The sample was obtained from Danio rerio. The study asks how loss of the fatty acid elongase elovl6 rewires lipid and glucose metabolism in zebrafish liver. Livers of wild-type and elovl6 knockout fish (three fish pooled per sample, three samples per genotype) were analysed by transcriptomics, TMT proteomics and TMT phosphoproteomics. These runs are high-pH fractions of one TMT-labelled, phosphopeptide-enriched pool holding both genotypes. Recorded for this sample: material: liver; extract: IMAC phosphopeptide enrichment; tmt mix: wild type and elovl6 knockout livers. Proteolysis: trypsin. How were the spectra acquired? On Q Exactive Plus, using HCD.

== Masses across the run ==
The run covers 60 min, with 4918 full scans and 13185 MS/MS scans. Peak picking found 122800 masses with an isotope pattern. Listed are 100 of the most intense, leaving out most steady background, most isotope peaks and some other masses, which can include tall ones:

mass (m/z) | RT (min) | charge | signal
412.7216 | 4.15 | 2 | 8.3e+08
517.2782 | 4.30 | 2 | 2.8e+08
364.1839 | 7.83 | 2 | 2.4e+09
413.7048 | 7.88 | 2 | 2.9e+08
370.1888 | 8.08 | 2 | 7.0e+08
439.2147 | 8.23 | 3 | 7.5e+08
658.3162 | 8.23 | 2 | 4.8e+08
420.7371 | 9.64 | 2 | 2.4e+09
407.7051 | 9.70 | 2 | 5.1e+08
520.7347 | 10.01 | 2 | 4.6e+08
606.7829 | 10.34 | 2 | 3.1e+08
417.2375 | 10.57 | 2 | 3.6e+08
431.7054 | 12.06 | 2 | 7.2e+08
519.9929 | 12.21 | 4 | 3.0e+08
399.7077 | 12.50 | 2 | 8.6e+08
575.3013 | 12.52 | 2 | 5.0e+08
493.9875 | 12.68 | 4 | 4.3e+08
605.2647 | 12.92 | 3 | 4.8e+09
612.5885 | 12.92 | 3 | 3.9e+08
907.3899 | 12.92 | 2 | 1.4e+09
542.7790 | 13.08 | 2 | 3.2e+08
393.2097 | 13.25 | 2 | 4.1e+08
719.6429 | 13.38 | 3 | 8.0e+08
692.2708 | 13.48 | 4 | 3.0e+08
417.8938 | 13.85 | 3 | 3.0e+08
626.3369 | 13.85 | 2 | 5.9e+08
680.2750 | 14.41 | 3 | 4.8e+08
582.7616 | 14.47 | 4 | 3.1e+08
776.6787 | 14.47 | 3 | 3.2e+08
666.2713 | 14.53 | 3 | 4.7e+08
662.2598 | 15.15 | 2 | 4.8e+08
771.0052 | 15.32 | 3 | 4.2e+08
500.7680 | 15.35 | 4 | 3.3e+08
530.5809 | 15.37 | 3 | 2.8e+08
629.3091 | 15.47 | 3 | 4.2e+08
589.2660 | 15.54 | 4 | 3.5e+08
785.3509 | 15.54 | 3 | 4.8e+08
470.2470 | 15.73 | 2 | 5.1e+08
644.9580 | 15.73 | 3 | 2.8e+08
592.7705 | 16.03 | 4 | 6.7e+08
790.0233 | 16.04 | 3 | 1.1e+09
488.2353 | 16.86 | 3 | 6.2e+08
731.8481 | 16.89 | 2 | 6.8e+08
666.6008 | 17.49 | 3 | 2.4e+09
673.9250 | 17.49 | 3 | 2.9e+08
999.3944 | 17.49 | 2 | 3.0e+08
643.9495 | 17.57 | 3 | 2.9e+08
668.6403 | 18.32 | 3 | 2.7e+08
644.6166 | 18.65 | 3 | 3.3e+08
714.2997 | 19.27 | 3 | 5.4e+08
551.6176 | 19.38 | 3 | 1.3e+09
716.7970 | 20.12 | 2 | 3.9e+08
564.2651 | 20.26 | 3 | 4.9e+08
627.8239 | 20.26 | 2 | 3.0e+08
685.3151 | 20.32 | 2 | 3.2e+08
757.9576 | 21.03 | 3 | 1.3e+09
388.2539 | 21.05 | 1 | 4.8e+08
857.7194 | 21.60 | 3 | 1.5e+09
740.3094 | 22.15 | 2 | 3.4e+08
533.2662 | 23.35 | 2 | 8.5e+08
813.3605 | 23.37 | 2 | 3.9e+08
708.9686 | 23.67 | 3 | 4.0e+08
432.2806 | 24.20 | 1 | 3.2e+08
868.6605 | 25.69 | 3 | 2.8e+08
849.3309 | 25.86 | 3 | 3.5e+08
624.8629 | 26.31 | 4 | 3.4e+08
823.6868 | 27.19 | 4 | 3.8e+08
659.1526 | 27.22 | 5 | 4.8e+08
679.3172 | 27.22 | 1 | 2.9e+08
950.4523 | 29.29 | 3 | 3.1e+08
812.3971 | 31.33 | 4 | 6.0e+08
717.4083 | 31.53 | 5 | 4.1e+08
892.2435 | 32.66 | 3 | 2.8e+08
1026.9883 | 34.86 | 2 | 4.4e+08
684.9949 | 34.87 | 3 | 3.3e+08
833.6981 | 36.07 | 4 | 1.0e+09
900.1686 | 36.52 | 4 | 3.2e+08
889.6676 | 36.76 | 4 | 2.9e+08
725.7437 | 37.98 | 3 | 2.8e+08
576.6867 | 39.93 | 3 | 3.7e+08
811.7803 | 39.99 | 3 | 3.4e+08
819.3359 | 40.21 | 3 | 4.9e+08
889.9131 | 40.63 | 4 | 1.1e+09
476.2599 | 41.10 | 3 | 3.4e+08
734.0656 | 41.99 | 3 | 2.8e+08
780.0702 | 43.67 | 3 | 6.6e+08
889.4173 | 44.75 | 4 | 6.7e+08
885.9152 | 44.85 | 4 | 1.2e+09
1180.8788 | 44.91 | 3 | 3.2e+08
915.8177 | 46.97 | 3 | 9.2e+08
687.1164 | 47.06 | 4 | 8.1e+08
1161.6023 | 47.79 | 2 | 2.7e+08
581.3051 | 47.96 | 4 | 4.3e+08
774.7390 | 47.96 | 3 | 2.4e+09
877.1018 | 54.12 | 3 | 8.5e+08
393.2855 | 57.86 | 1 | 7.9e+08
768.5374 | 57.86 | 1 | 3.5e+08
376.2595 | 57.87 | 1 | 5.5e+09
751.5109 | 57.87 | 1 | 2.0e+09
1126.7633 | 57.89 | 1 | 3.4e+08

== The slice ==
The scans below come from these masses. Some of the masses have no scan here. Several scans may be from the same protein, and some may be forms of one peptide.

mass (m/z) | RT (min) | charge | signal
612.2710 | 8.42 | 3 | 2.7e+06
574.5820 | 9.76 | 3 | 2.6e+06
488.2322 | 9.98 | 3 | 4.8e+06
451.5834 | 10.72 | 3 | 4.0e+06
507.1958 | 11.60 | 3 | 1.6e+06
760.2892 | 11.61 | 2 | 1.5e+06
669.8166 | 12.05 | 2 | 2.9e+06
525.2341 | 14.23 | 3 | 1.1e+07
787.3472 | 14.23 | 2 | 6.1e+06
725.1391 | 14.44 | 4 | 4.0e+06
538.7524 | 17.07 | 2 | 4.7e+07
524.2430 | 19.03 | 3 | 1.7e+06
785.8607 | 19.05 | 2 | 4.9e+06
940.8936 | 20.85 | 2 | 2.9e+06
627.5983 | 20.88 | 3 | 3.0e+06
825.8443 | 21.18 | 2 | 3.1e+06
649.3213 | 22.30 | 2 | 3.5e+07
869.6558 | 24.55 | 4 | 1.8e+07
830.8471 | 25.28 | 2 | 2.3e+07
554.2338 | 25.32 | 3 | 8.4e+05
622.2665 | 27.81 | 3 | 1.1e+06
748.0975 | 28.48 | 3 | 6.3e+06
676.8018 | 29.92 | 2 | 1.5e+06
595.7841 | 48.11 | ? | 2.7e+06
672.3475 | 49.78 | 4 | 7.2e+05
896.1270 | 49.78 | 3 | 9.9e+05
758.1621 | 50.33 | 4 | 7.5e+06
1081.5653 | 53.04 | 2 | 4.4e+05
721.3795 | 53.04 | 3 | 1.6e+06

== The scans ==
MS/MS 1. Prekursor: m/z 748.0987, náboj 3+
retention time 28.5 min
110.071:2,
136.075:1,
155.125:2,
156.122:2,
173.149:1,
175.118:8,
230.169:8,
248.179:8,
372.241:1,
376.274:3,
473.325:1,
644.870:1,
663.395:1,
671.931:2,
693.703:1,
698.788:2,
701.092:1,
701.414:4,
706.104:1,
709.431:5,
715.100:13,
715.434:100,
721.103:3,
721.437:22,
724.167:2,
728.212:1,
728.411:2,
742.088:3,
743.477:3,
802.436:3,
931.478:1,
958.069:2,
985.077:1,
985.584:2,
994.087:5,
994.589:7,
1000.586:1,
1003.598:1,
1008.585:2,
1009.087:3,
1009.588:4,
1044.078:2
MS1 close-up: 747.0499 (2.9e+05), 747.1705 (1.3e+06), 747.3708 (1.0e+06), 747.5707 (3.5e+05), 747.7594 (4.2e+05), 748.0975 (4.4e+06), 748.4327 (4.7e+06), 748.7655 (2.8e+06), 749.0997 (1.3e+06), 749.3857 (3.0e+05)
Call: (tmt)-SK(tmt)S(ph)LK(tmt)EGLTVQER, about even / (tmt)-S(ph)K(tmt)SLK(tmt)EGLTVQER, about even
Source protein: Myosin phosphatase Rho-interacting protein isoform X1 (si:ch73-103b11.2, A0A8M2B9V7)
Peak assignments under the best match:
y1: 175.12
tag ion: 230.17
b3-H3PO4++: 372.24
y9++: 644.87
b6-H3PO4++: 671.93
y10++: 701.41
parent-H3PO4+++: 715.43
parent-H2O+++: 742.09
b3-H3PO4: 743.48
y7: 802.44
y8: 931.48
b12-H3PO4++: 985.58

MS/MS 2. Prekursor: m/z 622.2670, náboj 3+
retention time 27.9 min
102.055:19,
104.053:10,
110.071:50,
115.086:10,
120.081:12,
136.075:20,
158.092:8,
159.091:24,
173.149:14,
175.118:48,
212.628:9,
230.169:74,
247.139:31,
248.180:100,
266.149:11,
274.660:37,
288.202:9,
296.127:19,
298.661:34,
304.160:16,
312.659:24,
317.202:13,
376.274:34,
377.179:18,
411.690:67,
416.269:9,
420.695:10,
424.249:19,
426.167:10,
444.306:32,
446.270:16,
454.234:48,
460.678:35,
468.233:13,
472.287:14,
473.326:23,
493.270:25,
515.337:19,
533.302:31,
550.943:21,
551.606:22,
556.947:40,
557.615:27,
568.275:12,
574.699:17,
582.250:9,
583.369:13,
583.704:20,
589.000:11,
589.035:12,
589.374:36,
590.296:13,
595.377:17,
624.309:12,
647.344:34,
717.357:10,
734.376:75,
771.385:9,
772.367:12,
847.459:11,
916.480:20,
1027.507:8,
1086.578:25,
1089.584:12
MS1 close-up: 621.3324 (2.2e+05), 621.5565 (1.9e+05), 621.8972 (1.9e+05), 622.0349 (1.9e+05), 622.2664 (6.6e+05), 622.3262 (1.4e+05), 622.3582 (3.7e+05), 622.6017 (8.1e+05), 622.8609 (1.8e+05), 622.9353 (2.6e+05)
Call: (tmt)-GHS(ph)MES(ph)LSNSSALR, almost certain
Source protein: Protein ITPRID2 isoform X1 (itprid2, A0AC58GHL7)
Peak assignments:
immonium E: 102.06
immonium M: 104.05
immonium H: 110.07
y1-NH3: 158.09
y1: 175.12
b2++: 212.63
tag ion: 230.17
b3-H3PO4++: 247.14
y2: 288.20
b3++: 296.13
b4-H3PO4++: 312.66
b5-H3PO4++: 377.18
b2: 424.25
b5++: 426.17
y4: 446.27
b6-H3PO4++: 460.68
b3-H3PO4: 493.27
y5: 533.30
b4-H3PO4: 624.31
y6: 647.34
y7: 734.38
y8: 847.46
y9-H3PO4: 916.48

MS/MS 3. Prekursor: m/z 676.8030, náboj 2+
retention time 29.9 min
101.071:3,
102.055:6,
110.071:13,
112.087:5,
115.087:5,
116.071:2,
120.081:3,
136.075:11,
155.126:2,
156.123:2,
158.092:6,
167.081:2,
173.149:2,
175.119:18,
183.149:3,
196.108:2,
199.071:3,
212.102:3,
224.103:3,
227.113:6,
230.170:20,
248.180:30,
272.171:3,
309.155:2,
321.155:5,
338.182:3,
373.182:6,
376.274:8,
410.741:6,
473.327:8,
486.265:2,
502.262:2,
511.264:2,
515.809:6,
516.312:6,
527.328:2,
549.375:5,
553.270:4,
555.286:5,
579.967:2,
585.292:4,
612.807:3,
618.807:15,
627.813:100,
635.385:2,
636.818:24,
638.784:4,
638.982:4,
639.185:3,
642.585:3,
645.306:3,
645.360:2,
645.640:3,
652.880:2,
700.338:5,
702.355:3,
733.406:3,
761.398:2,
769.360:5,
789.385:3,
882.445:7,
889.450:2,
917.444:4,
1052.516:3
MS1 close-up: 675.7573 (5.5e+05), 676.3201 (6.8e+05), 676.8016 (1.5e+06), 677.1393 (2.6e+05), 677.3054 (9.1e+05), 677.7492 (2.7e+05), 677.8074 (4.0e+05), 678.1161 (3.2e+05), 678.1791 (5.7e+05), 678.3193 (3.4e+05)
Call: (ac)-SSRLS(ph)FSQYR, almost certain
Source protein: Tetratricopeptide repeat protein 7A isoform X1 (ttc7a, A0AC58H3X2)
Peak assignments:
immonium Q: 101.07
a1: 102.06
immonium R-NH3: 112.09
immonium F: 120.08
immonium Y: 136.08
y1-NH3: 158.09
y1: 175.12
b2-H2O: 199.07
y2-NH3: 321.16
y2: 338.18
b3: 373.18
b4: 486.27
y4: 553.27
b5-H3PO4: 555.29
parent-H3PO4++: 627.81
y5: 700.34
b6-H3PO4: 702.36
y6-H3PO4: 769.36
b7-H3PO4: 789.39
y7-H3PO4: 882.45
b8-H3PO4: 917.44

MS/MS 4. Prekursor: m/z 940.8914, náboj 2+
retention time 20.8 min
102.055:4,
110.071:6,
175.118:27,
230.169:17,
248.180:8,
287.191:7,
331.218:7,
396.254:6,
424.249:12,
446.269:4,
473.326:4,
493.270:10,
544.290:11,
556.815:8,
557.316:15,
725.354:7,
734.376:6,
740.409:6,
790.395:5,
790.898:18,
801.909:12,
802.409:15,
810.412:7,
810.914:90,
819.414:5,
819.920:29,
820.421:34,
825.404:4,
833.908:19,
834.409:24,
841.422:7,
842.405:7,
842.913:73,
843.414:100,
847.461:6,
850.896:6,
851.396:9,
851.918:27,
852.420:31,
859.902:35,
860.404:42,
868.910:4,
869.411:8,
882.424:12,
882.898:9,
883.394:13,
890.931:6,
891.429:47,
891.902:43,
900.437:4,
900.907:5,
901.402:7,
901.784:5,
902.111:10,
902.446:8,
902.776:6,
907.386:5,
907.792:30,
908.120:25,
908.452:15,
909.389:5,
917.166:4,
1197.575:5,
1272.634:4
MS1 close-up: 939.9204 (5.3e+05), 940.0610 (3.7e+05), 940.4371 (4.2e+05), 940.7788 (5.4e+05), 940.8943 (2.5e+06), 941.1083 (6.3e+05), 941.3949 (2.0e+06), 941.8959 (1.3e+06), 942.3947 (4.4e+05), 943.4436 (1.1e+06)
Against scan 2, the neutral mass is about 15.99 Da heavier. Recurring here: that scan's b2, y1, y4, y7 and y8.
Call: (tmt)-GHS(ph)M(ox)ES(ph)LSNSSALR, highly likely
Source protein: Protein ITPRID2 isoform X1 (itprid2, A0AC58GHL7)
Peak assignments:
immonium E: 102.06
immonium H: 110.07
y1: 175.12
tag ion: 230.17
b1: 287.19
a2: 396.25
b2: 424.25
y4: 446.27
b3-H3PO4: 493.27
y7: 734.38
y8: 847.46
parent-H3PO4++: 891.90

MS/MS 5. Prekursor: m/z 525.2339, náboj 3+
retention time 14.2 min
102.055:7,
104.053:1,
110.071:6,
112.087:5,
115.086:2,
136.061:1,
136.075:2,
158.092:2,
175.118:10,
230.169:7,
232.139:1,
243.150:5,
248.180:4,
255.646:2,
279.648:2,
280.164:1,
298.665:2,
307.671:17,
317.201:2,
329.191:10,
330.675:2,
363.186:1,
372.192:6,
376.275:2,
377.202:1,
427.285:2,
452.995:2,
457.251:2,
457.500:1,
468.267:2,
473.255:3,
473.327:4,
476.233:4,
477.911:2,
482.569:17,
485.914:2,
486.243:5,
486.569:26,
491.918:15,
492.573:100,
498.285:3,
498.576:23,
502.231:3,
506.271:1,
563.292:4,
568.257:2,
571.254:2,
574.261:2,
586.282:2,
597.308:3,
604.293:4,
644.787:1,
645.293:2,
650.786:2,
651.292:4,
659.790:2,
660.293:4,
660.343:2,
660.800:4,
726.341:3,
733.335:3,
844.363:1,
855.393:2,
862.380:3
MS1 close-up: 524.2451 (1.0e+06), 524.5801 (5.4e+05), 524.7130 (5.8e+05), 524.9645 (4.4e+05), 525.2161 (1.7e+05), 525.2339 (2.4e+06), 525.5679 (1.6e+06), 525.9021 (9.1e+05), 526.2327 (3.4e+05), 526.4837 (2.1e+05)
Call: (tmt)-SS(ph)SMEEERPGR, about even / (tmt)-SSS(ph)MEEERPGR, about even
Source protein: Protein ITPRID2 isoform X1 (itprid2, A0AC58GHL7)
Peak assignments under the best match:
immonium E: 102.06
immonium M: 104.05
immonium R-NH3: 112.09
y1-NH3: 158.09
y1: 175.12
tag ion: 230.17
y2: 232.14
y4++: 243.15
y5-H2O++: 298.67
y5++: 307.67
b1: 317.20
y3: 329.19
y6-H2O++: 363.19
y6++: 372.19
y4-NH3: 468.27
b3-H3PO4: 473.26
parent-H3PO4+++: 492.57
y8++: 502.23
b8-H3PO4++: 574.26
y5-NH3: 597.31
b4-H3PO4: 604.29
b5-H3PO4: 733.34
y7-NH3: 855.39
b6-H3PO4: 862.38

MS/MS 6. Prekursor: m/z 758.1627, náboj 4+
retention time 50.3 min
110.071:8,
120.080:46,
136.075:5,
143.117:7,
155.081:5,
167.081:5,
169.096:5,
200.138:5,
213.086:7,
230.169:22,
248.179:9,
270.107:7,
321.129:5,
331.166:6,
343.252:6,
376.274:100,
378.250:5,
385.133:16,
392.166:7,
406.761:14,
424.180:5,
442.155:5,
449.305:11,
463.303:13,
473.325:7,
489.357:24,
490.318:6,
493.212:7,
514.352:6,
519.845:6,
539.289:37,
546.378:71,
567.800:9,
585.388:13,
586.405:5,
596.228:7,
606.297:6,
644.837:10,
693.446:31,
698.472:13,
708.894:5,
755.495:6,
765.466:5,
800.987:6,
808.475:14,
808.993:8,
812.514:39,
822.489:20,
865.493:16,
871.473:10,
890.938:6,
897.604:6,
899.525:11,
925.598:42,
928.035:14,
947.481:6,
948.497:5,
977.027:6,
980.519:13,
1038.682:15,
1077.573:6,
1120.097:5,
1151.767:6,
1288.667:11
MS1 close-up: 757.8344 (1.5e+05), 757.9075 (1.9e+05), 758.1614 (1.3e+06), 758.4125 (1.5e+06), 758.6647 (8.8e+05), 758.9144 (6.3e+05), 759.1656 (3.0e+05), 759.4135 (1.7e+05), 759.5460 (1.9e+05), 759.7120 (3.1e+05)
Call: not identified

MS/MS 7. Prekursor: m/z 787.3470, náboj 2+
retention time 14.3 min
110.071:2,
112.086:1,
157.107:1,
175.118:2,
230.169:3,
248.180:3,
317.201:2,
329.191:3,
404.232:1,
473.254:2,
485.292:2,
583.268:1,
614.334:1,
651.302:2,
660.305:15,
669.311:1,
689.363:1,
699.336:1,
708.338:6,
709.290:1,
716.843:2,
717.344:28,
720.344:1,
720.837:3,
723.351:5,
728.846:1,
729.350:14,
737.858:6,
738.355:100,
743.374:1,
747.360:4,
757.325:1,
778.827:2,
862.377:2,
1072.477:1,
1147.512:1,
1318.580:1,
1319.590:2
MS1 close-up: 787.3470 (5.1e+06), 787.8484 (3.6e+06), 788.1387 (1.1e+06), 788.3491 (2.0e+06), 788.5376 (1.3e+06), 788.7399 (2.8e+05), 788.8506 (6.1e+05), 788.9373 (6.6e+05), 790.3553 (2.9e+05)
Call: (tmt)-SSS(ph)MEEERPGR, almost certain
Source protein: Protein ITPRID2 isoform X1 (itprid2, A0AC58GHL7)
Peak assignments:
immonium R-NH3: 112.09
y1-H2O: 157.11
y1: 175.12
tag ion: 230.17
b1: 317.20
y3: 329.19
b2: 404.23
b3-H3PO4: 473.25
y4: 485.29
y5: 614.33
b10-H3PO4++: 651.30
parent-H3PO4++: 738.36
y6: 743.37
parent-NH3++: 778.83
b6-H3PO4: 862.38
y9-H3PO4: 1072.48
b8-H3PO4: 1147.51

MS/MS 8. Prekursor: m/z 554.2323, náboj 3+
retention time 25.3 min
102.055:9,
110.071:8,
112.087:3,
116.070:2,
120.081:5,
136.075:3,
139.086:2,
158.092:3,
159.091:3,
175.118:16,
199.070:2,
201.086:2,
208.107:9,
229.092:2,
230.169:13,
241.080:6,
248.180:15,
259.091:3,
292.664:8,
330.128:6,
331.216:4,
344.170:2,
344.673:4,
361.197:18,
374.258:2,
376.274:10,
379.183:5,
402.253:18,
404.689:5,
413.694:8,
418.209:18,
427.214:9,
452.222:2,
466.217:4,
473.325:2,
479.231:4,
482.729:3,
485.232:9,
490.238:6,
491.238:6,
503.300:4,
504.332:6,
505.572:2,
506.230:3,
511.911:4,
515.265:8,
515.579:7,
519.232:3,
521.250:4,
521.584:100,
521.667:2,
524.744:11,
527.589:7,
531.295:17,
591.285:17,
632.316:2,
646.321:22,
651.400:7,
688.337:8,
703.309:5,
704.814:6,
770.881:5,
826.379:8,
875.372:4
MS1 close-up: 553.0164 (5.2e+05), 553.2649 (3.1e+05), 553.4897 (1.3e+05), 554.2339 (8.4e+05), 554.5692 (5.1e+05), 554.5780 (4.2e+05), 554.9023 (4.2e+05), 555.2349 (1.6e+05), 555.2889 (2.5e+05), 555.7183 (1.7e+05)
Call: (tmt)-TAEDC(cam)S(ph)PTEWR, almost certain
Source protein: Protein ITPRID2 isoform X1 (itprid2, A0AC58GHL7)
Peak assignments:
immonium E: 102.06
immonium R-NH3: 112.09
y1-NH3: 158.09
immonium W: 159.09
y1: 175.12
internal AE: 201.09
tag ion: 230.17
b1: 331.22
y2-NH3: 344.17
y5++: 344.67
y2: 361.20
a2: 374.26
y6-H3PO4++: 379.18
b2: 402.25
y3: 490.24
a3: 503.30
b3: 531.30
y4: 591.29
b4: 646.32
y5: 688.34
b6-H3PO4: 875.37

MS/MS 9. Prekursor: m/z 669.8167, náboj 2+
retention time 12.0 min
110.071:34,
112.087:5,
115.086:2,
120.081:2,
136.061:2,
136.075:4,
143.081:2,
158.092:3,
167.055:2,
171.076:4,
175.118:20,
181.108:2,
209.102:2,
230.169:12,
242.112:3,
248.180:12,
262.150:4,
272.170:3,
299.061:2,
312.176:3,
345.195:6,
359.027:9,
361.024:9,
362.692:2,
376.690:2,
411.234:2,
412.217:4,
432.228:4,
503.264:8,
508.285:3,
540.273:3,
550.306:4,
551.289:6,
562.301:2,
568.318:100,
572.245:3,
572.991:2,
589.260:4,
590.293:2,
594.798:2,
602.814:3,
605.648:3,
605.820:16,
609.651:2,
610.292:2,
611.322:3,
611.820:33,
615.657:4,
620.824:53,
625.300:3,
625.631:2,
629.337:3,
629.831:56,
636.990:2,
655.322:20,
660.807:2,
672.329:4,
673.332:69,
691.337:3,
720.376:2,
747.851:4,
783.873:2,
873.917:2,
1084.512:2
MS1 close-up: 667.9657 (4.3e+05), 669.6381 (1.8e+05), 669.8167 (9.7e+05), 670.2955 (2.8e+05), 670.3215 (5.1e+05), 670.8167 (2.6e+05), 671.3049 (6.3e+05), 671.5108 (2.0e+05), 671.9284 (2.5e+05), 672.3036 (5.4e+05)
Call: (tmt)-DSAST(ph)PPAQR, almost certain
Source protein: Rho GTPase-activating protein 17 (arhgap17a, F1R7M1)
Peak assignments:
immonium R-NH3: 112.09
y1-NH3: 158.09
y1: 175.12
tag ion: 230.17
b1: 345.20
b2: 432.23
b3: 503.26
y5-NH3: 551.29
a4: 562.30
y5: 568.32
b4: 590.29
parent-H3PO4++: 620.82
parent-H2O++: 660.81
b5-H3PO4: 673.33

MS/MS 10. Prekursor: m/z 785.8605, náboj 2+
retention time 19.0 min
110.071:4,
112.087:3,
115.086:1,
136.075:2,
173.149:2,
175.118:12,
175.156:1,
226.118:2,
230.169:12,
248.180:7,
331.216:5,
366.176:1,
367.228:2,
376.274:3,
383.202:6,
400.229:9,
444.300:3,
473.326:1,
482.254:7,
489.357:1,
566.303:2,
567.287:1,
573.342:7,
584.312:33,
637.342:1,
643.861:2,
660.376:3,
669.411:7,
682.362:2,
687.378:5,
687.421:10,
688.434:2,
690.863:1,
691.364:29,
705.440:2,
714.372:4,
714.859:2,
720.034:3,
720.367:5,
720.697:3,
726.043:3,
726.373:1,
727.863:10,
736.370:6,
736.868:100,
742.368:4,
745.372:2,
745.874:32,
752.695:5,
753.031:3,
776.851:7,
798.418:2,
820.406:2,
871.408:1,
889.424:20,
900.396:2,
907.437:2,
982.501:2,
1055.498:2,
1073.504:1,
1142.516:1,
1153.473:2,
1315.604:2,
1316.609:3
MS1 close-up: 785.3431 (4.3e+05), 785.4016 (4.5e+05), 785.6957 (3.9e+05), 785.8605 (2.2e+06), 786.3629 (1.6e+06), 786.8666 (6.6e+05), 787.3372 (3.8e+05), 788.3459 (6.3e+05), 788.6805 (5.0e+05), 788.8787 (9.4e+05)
Call: (tmt)-TLESC(cam)S(ph)PSPQR, almost certain
Source protein: Protein ITPRID2 isoform X1 (itprid2, A0AC58GHL7)
Peak assignments:
immonium R-NH3: 112.09
y1: 175.12
internal PQ: 226.12
tag ion: 230.17
b1: 331.22
y3-NH3: 383.20
y3: 400.23
b2: 444.30
y5-H2O: 566.30
y5-NH3: 567.29
b3: 573.34
y5: 584.31
b4: 660.38
parent-H3PO4++: 736.87
parent-H2O++: 776.85
b5: 820.41
b6-H3PO4: 889.42
y8-H3PO4: 900.40
b8-H3PO4: 1073.50
y10-H3PO4: 1142.52
b8-H2O: 1153.47

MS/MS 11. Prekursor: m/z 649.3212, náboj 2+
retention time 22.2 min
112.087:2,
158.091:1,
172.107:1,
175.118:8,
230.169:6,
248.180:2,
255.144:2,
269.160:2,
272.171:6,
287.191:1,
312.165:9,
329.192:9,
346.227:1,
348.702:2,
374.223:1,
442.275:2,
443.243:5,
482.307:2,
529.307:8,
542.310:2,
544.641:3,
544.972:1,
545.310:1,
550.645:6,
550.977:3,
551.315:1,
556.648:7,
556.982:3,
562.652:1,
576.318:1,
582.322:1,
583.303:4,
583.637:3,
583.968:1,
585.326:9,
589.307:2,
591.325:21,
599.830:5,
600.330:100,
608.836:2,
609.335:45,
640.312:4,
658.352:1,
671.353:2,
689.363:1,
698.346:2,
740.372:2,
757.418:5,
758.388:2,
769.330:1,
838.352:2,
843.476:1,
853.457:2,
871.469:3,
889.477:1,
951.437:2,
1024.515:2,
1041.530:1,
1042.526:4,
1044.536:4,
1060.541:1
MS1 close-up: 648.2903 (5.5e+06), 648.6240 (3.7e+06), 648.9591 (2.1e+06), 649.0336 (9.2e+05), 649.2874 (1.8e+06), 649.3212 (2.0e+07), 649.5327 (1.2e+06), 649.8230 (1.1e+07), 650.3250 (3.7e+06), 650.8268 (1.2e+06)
Call: (tmt)-GSS(ph)VESLPGR, highly likely
Source protein: Mitogen-activated protein kinase kinase kinase 7 (map3k7, A0A8M3AT57)
Peak assignments:
immonium R-NH3: 112.09
y1-NH3: 158.09
y1: 175.12
tag ion: 230.17
b1: 287.19
y3-NH3: 312.17
y3: 329.19
a2: 346.23
b2: 374.22
y4: 442.28
b3-H3PO4: 443.24
y5: 529.31
b4-H3PO4: 542.31
parent-H3PO4++: 600.33
parent-H2O++: 640.31
y6: 658.35
b5-H3PO4: 671.35
y7: 757.42
b6-H3PO4: 758.39
b5: 769.33
b6-H2O: 838.35
b7-H3PO4: 871.47
b7-H2O: 951.44

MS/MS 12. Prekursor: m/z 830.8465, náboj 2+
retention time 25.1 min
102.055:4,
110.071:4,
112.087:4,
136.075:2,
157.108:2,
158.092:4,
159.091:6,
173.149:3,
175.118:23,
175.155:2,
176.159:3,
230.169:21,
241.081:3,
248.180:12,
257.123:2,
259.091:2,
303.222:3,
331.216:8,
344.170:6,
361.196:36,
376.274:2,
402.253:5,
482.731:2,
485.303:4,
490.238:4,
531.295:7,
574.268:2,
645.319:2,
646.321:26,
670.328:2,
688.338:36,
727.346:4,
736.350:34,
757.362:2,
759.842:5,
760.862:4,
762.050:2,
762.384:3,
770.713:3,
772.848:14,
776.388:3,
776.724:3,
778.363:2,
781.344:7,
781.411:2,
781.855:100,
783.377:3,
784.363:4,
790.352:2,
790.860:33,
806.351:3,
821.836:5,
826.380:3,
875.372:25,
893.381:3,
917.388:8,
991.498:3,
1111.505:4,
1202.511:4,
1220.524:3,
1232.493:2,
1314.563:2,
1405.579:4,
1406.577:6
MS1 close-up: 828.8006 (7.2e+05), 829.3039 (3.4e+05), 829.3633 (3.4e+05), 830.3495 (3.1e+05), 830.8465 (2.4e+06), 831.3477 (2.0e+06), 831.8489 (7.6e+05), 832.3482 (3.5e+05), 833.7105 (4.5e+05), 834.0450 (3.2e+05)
The same neutral mass as scan 8, at another charge and at about the same time. Recurring here: that scan's b1, b2, b3, b4, y1, y2, y3 and y5.
Call: (tmt)-TAEDC(cam)S(ph)PTEWR, almost certain
Source protein: Protein ITPRID2 isoform X1 (itprid2, A0AC58GHL7)
Peak assignments:
immonium E: 102.06
immonium R-NH3: 112.09
y1-H2O: 157.11
y1-NH3: 158.09
immonium W: 159.09
y1: 175.12
tag ion: 230.17
a1: 303.22
b1: 331.22
y2-NH3: 344.17
y2: 361.20
b2: 402.25
y3: 490.24
b3: 531.30
b4: 646.32
y5-H2O: 670.33
y5: 688.34
y6-H3PO4: 757.36
parent-H3PO4++: 781.86
b5: 806.35
parent-H2O++: 821.84
b6-H3PO4: 875.37
y7-H3PO4: 917.39
b9-H3PO4: 1202.51
y10-H3PO4: 1232.49

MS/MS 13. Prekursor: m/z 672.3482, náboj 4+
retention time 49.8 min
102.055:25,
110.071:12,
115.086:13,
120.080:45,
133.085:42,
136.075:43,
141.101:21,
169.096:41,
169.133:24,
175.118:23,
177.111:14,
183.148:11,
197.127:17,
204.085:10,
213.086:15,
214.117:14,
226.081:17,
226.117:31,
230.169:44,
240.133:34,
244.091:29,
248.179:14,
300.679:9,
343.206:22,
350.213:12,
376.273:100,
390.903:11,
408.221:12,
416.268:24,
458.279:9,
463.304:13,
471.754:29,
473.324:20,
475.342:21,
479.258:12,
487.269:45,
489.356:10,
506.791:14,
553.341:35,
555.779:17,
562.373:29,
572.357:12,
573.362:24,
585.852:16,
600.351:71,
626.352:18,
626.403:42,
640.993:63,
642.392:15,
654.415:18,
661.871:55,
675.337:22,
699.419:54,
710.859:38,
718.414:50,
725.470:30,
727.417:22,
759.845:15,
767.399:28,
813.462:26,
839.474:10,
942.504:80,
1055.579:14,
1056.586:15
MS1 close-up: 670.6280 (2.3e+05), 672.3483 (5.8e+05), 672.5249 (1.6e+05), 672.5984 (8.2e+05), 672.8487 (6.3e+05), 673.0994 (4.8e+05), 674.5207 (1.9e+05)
Call: (tmt)-QEIVNELLAAVS(ph)PHRS(ph)PLPAR, almost certain
Source protein: Protein ITPRID2 isoform X1 (itprid2, A0AC58GHL7)
Peak assignments:
immonium E: 102.06
immonium H: 110.07
y1: 175.12
tag ion: 230.17
y3: 343.21
b2: 487.27
y9-H3PO4++: 506.79
y5: 553.34
y9++: 555.78
a3: 572.36
b3: 600.35
y12-H3PO4++: 675.34
b4: 699.42
y13-H3PO4++: 710.86
y13++: 759.85
y14-H3PO4++: 767.40
b5: 813.46
b6: 942.50
b7: 1055.58
b7 iso1: 1056.59

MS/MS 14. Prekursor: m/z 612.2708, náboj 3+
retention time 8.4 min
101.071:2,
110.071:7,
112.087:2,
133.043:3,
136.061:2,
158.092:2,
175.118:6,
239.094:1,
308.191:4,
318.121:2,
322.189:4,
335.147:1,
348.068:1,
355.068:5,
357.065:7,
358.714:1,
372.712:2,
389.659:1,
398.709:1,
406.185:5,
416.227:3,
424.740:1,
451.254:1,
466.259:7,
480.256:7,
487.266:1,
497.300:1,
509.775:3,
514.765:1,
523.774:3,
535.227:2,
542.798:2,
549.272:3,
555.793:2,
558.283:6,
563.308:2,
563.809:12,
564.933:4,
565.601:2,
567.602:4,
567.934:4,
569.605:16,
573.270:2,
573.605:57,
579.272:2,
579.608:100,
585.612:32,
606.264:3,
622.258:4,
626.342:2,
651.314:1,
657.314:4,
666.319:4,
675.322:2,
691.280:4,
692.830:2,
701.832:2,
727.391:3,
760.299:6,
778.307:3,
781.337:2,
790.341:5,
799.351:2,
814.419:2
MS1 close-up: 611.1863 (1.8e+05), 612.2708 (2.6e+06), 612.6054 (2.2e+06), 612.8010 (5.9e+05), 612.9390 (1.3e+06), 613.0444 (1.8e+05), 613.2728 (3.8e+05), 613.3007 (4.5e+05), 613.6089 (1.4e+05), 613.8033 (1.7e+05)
Call: (tmt)-RQETSQSS(ph)SEAC(cam)R, more likely than not / (tmt)-RQETSQS(ph)SSEAC(cam)R, less likely
Source protein: Xylosyltransferase 2 (xylt2, A0A8M3AQZ8)
Peak assignments under the best match:
immonium Q: 101.07
immonium R-NH3: 112.09
immonium C(cam): 133.04
y1-NH3: 158.09
y1: 175.12
y2-NH3: 318.12
b3++: 322.19
y2: 335.15
b4++: 372.71
y7-H3PO4++: 389.66
y3: 406.19
b5++: 416.23
b6++: 480.26
b2-NH3: 497.30
b7-H2O++: 514.77
b7++: 523.77
y4: 535.23
b8-H3PO4++: 558.28
parent-H3PO4+++: 579.61
parent-H2O+++: 606.26
y5: 622.26
b3-NH3: 626.34
b10-H3PO4++: 666.32
y6-H3PO4: 691.28
b11-H3PO4++: 701.83
b4-NH3: 727.39
y7-H3PO4: 778.31
b5-NH3: 814.42

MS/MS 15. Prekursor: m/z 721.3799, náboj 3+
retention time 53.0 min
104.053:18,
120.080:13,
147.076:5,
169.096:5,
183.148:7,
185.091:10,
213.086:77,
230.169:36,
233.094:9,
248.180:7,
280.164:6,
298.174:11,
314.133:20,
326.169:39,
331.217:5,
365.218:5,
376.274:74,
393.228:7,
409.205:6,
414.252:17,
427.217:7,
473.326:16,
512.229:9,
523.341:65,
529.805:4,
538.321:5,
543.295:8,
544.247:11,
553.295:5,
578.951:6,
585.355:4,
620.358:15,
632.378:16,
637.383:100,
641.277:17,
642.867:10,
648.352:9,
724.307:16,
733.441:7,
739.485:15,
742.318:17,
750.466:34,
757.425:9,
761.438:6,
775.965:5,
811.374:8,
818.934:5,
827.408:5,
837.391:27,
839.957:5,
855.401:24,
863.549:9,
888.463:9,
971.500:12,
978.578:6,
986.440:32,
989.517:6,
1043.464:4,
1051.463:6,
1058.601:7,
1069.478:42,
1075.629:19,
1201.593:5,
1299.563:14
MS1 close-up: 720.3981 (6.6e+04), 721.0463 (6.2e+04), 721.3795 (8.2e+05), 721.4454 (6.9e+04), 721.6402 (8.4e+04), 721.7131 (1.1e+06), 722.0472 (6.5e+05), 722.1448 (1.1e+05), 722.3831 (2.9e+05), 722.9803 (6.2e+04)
Call: (tmt)-TT(ph)ETLMTPDLLNFK(tmt), highly likely
Source protein: Myosin phosphatase Rho-interacting protein isoform X1 (si:ch73-103b11.2, A0A8M2B9V7)
Peak assignments:
immonium M: 104.05
immonium F: 120.08
internal PD-CO: 185.09
internal PD: 213.09
tag ion: 230.17
internal MT: 233.09
internal TPD: 314.13
internal PDL: 326.17
b1: 331.22
y1: 376.27
b2-H3PO4: 414.25
internal TPDL: 427.22
b2: 512.23
y2: 523.34
y7-NH3++: 529.81
y7++: 538.32
b3-H3PO4: 543.30
internal PDLLN: 553.30
y3-NH3: 620.36
y3: 637.38
b3: 641.28
b4-H2O: 724.31
y4-NH3: 733.44
b4: 742.32
y4: 750.47
b5-H3PO4: 757.43
a5: 827.41
b5-H2O: 837.39
b5: 855.40
y5: 863.55
b6-H3PO4: 888.46
y6: 978.58
b6: 986.44
b7-H3PO4: 989.52
y7-NH3: 1058.60
b7-H2O: 1069.48
y7: 1075.63
b9-H3PO4: 1201.59
b9: 1299.56

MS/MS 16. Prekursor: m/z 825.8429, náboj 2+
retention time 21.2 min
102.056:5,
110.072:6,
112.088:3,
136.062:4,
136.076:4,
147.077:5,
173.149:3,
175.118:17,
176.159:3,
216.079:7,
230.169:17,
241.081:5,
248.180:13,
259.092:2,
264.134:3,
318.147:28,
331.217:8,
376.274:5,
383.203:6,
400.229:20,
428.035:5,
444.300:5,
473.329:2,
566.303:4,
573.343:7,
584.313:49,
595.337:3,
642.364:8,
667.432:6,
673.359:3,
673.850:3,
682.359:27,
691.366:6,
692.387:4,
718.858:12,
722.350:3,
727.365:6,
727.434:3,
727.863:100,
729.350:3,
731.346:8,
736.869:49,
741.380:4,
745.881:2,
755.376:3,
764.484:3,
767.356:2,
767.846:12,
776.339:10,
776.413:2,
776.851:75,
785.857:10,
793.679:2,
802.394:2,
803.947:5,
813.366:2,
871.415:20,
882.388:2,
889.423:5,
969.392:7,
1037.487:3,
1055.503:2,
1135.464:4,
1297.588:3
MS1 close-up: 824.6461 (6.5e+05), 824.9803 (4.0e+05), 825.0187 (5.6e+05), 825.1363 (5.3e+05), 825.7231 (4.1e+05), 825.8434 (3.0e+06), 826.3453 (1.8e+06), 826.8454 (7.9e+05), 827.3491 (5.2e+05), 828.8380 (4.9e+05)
Against scan 10, this peptide measures about 79.96 Da heavier. Shared peaks include that scan's b1, b2, b3, y1, y3 and y5.
Call: (tmt)-TLES(ph)C(cam)S(ph)PSPQR, highly likely / (tmt)-TLES(ph)C(cam)SPS(ph)PQR, less likely
Source protein: Protein ITPRID2 isoform X1 (itprid2, A0AC58GHL7)
Peak assignments under the best match:
immonium E: 102.06
immonium R-NH3: 112.09
y1: 175.12
tag ion: 230.17
b1: 331.22
y3-NH3: 383.20
y3: 400.23
b2: 444.30
y5-H2O: 566.30
b3: 573.34
y5: 584.31
b4-H3PO4: 642.36
parent-H3PO4++: 776.85
b5-H3PO4: 802.39
y7-H3PO4: 813.37
b6-H3PO4: 969.39

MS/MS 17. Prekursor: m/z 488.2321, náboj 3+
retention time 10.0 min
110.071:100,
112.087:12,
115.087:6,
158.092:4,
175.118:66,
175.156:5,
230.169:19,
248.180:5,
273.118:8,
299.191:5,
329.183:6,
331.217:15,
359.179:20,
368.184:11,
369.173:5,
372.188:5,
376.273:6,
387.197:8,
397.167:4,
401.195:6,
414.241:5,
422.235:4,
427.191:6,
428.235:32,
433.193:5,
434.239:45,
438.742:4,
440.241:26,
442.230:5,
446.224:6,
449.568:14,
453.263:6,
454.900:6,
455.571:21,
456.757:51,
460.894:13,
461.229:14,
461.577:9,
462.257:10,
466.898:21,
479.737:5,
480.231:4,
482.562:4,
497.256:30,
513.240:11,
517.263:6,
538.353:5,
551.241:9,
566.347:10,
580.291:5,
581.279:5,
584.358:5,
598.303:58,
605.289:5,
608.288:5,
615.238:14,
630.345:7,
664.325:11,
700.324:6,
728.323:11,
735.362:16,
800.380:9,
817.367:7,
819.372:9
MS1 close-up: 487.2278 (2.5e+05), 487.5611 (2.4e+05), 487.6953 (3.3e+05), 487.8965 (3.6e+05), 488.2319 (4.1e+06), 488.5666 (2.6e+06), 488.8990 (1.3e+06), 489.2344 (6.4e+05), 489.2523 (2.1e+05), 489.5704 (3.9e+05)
Call: (tmt)-S(ph)M(ox)ALHTGHQR, almost certain
Source protein: Protein ITPRID2 isoform X1 (itprid2, A0AC58GHL7)
Peak assignments:
immonium H: 110.07
immonium R-NH3: 112.09
y1-NH3: 158.09
y1: 175.12
tag ion: 230.17
y6-H2O++: 359.18
y6++: 368.18
a1: 369.17
b1: 397.17
b5++: 433.19
b2-H3PO4: 446.22
parent-H3PO4+++: 455.57
parent-CH4SO+++: 466.90
y4-NH3: 480.23
y4: 497.26
b3-H3PO4: 517.26
b3-CH4SO: 551.24
y5-H2O: 580.29
y5-NH3: 581.28
y5: 598.30
b3: 615.24
b4-H3PO4: 630.35
b4-CH4SO: 664.33
a4: 700.32
b4: 728.32
y6: 735.36

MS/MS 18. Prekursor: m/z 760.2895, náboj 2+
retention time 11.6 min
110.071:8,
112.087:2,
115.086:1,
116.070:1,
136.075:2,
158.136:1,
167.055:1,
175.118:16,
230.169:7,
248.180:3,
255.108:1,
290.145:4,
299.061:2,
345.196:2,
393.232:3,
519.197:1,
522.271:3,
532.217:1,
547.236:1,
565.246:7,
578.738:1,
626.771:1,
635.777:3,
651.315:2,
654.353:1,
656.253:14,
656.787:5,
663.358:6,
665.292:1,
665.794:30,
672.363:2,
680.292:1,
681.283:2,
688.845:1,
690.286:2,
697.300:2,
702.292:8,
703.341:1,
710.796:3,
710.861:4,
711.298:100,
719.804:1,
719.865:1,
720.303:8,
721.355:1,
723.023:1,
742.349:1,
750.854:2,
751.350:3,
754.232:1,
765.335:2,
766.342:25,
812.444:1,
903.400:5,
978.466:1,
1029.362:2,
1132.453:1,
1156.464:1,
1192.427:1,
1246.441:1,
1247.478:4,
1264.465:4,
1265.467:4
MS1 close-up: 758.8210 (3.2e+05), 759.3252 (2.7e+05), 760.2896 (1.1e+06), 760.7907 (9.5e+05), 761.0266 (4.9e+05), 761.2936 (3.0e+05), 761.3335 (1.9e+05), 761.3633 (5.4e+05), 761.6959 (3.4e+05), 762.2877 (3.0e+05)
Call: (tmt)-YEEDHC(cam)S(ph)DR, almost certain
Source protein: Protein ITPRID2 isoform X1 (itprid2, A0AC58GHL7)
Peak assignments:
immonium H: 110.07
immonium R-NH3: 112.09
immonium Y: 136.08
y1: 175.12
tag ion: 230.17
y2: 290.15
b1: 393.23
y4-H3PO4: 519.20
b2: 522.27
b6++: 532.22
b3: 651.32
y5-H3PO4: 656.25
parent-H3PO4++: 711.30
y5: 754.23
b4: 766.34
b5: 903.40
y8-H3PO4: 1029.36
b7-H3PO4: 1132.45
b8-H3PO4: 1247.48

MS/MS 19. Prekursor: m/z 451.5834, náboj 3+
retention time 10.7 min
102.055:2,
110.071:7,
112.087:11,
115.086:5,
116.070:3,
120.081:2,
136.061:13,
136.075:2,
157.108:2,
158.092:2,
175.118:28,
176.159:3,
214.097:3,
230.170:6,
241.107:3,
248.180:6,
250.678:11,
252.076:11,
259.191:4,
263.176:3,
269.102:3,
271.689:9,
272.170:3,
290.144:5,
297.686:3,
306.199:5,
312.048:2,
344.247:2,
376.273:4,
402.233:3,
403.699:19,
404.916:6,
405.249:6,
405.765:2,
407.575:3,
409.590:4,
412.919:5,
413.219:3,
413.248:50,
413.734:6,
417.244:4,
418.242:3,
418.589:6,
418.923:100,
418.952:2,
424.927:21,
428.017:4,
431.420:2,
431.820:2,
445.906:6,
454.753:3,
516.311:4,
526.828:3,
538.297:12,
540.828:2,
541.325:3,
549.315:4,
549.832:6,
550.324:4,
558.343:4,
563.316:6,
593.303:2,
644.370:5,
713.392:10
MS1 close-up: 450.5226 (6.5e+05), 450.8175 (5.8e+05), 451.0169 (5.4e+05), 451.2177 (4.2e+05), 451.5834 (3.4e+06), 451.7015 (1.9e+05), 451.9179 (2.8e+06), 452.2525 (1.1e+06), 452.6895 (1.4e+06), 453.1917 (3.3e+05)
Call: (tmt)-RRS(ph)QVIER, almost certain
Source protein: Myosin phosphatase Rho-interacting protein isoform X1 (si:ch73-103b11.2, A0A8M2B9V7)
Peak assignments:
immonium E: 102.06
immonium R-NH3: 112.09
y1-H2O: 157.11
y1-NH3: 158.09
y1: 175.12
tag ion: 230.17
b2-NH3++: 263.18
b2++: 271.69
b3-H3PO4++: 306.20
y3: 417.24
parent-H3PO4+++: 418.92
parent-NH3+++: 445.91
y4: 516.31
b7-H3PO4++: 540.83
b7-H3PO4++ iso1: 541.33
y5: 644.37
y6-H3PO4: 713.39

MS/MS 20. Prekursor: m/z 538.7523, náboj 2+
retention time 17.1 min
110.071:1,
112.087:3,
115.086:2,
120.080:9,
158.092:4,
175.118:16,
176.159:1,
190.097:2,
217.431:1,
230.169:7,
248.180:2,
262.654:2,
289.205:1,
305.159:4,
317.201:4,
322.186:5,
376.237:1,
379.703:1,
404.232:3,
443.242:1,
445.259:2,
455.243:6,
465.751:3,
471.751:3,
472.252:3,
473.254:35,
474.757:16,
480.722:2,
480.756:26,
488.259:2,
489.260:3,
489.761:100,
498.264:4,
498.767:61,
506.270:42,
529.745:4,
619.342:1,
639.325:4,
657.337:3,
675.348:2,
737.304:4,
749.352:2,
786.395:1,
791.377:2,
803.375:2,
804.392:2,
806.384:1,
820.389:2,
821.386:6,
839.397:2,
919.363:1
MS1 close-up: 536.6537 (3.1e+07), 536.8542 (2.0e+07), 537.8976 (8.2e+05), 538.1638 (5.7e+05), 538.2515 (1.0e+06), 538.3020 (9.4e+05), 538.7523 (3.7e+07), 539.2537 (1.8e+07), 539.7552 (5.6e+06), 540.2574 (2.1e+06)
Call: (tmt)-SSS(ph)PSFR, highly likely
Source protein: Mitogen-activated protein kinase kinase kinase 7 (map3k7, A0A8M3AT57)
Peak assignments:
immonium R-NH3: 112.09
immonium F: 120.08
y1-NH3: 158.09
y1: 175.12
tag ion: 230.17
a1: 289.21
y2-NH3: 305.16
b1: 317.20
y2: 322.19
a2: 376.24
b2: 404.23
b3-H3PO4: 473.25
y4-H2O: 488.26
parent-H3PO4++: 489.76
y4: 506.27
parent-H2O++: 529.75
b5-H3PO4: 657.34
b5-H2O: 737.30

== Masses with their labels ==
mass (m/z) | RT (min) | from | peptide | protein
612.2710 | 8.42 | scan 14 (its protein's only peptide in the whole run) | (tmt)-RQETSQSS(ph)SEAC(cam)R (site uncertain) | xylt2 (rests on one peptide)
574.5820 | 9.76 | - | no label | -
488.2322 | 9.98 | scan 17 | (tmt)-S(ph)M(ox)ALHTGHQR | itprid2
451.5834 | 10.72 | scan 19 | (tmt)-RRS(ph)QVIER | si:ch73-103b11.2
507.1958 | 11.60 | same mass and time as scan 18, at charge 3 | (tmt)-YEEDHC(cam)S(ph)DR | itprid2
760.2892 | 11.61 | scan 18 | (tmt)-YEEDHC(cam)S(ph)DR | itprid2
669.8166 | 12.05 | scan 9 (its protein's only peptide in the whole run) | (tmt)-DSAST(ph)PPAQR | arhgap17a (rests on one peptide)
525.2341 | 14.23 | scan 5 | (tmt)-SS(ph)SMEEERPGR (site uncertain) | itprid2
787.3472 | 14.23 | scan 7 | (tmt)-SSS(ph)MEEERPGR | itprid2
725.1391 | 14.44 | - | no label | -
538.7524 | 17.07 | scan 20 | (tmt)-SSS(ph)PSFR | map3k7
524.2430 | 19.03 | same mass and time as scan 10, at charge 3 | (tmt)-TLESC(cam)S(ph)PSPQR | itprid2
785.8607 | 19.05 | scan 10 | (tmt)-TLESC(cam)S(ph)PSPQR | itprid2
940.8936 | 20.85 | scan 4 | (tmt)-GHS(ph)M(ox)ES(ph)LSNSSALR | itprid2
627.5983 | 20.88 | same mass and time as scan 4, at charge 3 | (tmt)-GHS(ph)M(ox)ES(ph)LSNSSALR | itprid2
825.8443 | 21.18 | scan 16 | (tmt)-TLES(ph)C(cam)S(ph)PSPQR (site uncertain) | itprid2
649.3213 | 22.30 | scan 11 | (tmt)-GSS(ph)VESLPGR | map3k7
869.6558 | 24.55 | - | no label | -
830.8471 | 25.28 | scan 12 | (tmt)-TAEDC(cam)S(ph)PTEWR | itprid2
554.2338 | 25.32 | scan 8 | (tmt)-TAEDC(cam)S(ph)PTEWR | itprid2
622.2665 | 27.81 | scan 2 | (tmt)-GHS(ph)MES(ph)LSNSSALR | itprid2
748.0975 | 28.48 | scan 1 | (tmt)-SK(tmt)S(ph)LK(tmt)EGLTVQER (site uncertain) | si:ch73-103b11.2
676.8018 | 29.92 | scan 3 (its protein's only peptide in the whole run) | (ac)-SSRLS(ph)FSQYR | ttc7a (rests on one peptide)
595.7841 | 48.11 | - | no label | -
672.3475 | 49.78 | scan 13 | (tmt)-QEIVNELLAAVS(ph)PHRS(ph)PLPAR | itprid2
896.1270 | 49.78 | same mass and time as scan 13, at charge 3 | (tmt)-QEIVNELLAAVS(ph)PHRS(ph)PLPAR | itprid2
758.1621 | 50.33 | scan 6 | no label | -
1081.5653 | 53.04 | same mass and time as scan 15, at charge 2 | (tmt)-TT(ph)ETLMTPDLLNFK(tmt) | si:ch73-103b11.2
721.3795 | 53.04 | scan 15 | (tmt)-TT(ph)ETLMTPDLLNFK(tmt) | si:ch73-103b11.2

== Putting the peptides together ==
- Scans 1, 15 and 19: 3 peptides of Myosin phosphatase Rho-interacting protein isoform X1 (si:ch73-103b11.2, A0A8M2B9V7). These scans cover residues 456-463, 539-552 and 2456-2468 of its 2480 residues.
- Scans 2, 4, 5, 7, 8, 10, 12, 13, 16, 17 and 18: 7 peptides of Protein ITPRID2 isoform X1 (itprid2, A0AC58GHL7). These scans cover residues 629-649, 708-716, 1090-1103, 1146-1156, 1214-1224 and 1250-1270 of its 1274 residues.
- Scans 11 and 20: 2 peptides of Mitogen-activated protein kinase kinase kinase 7 (map3k7, A0A8M3AT57). These scans cover residues 351-360 and 446-452 of its 578 residues.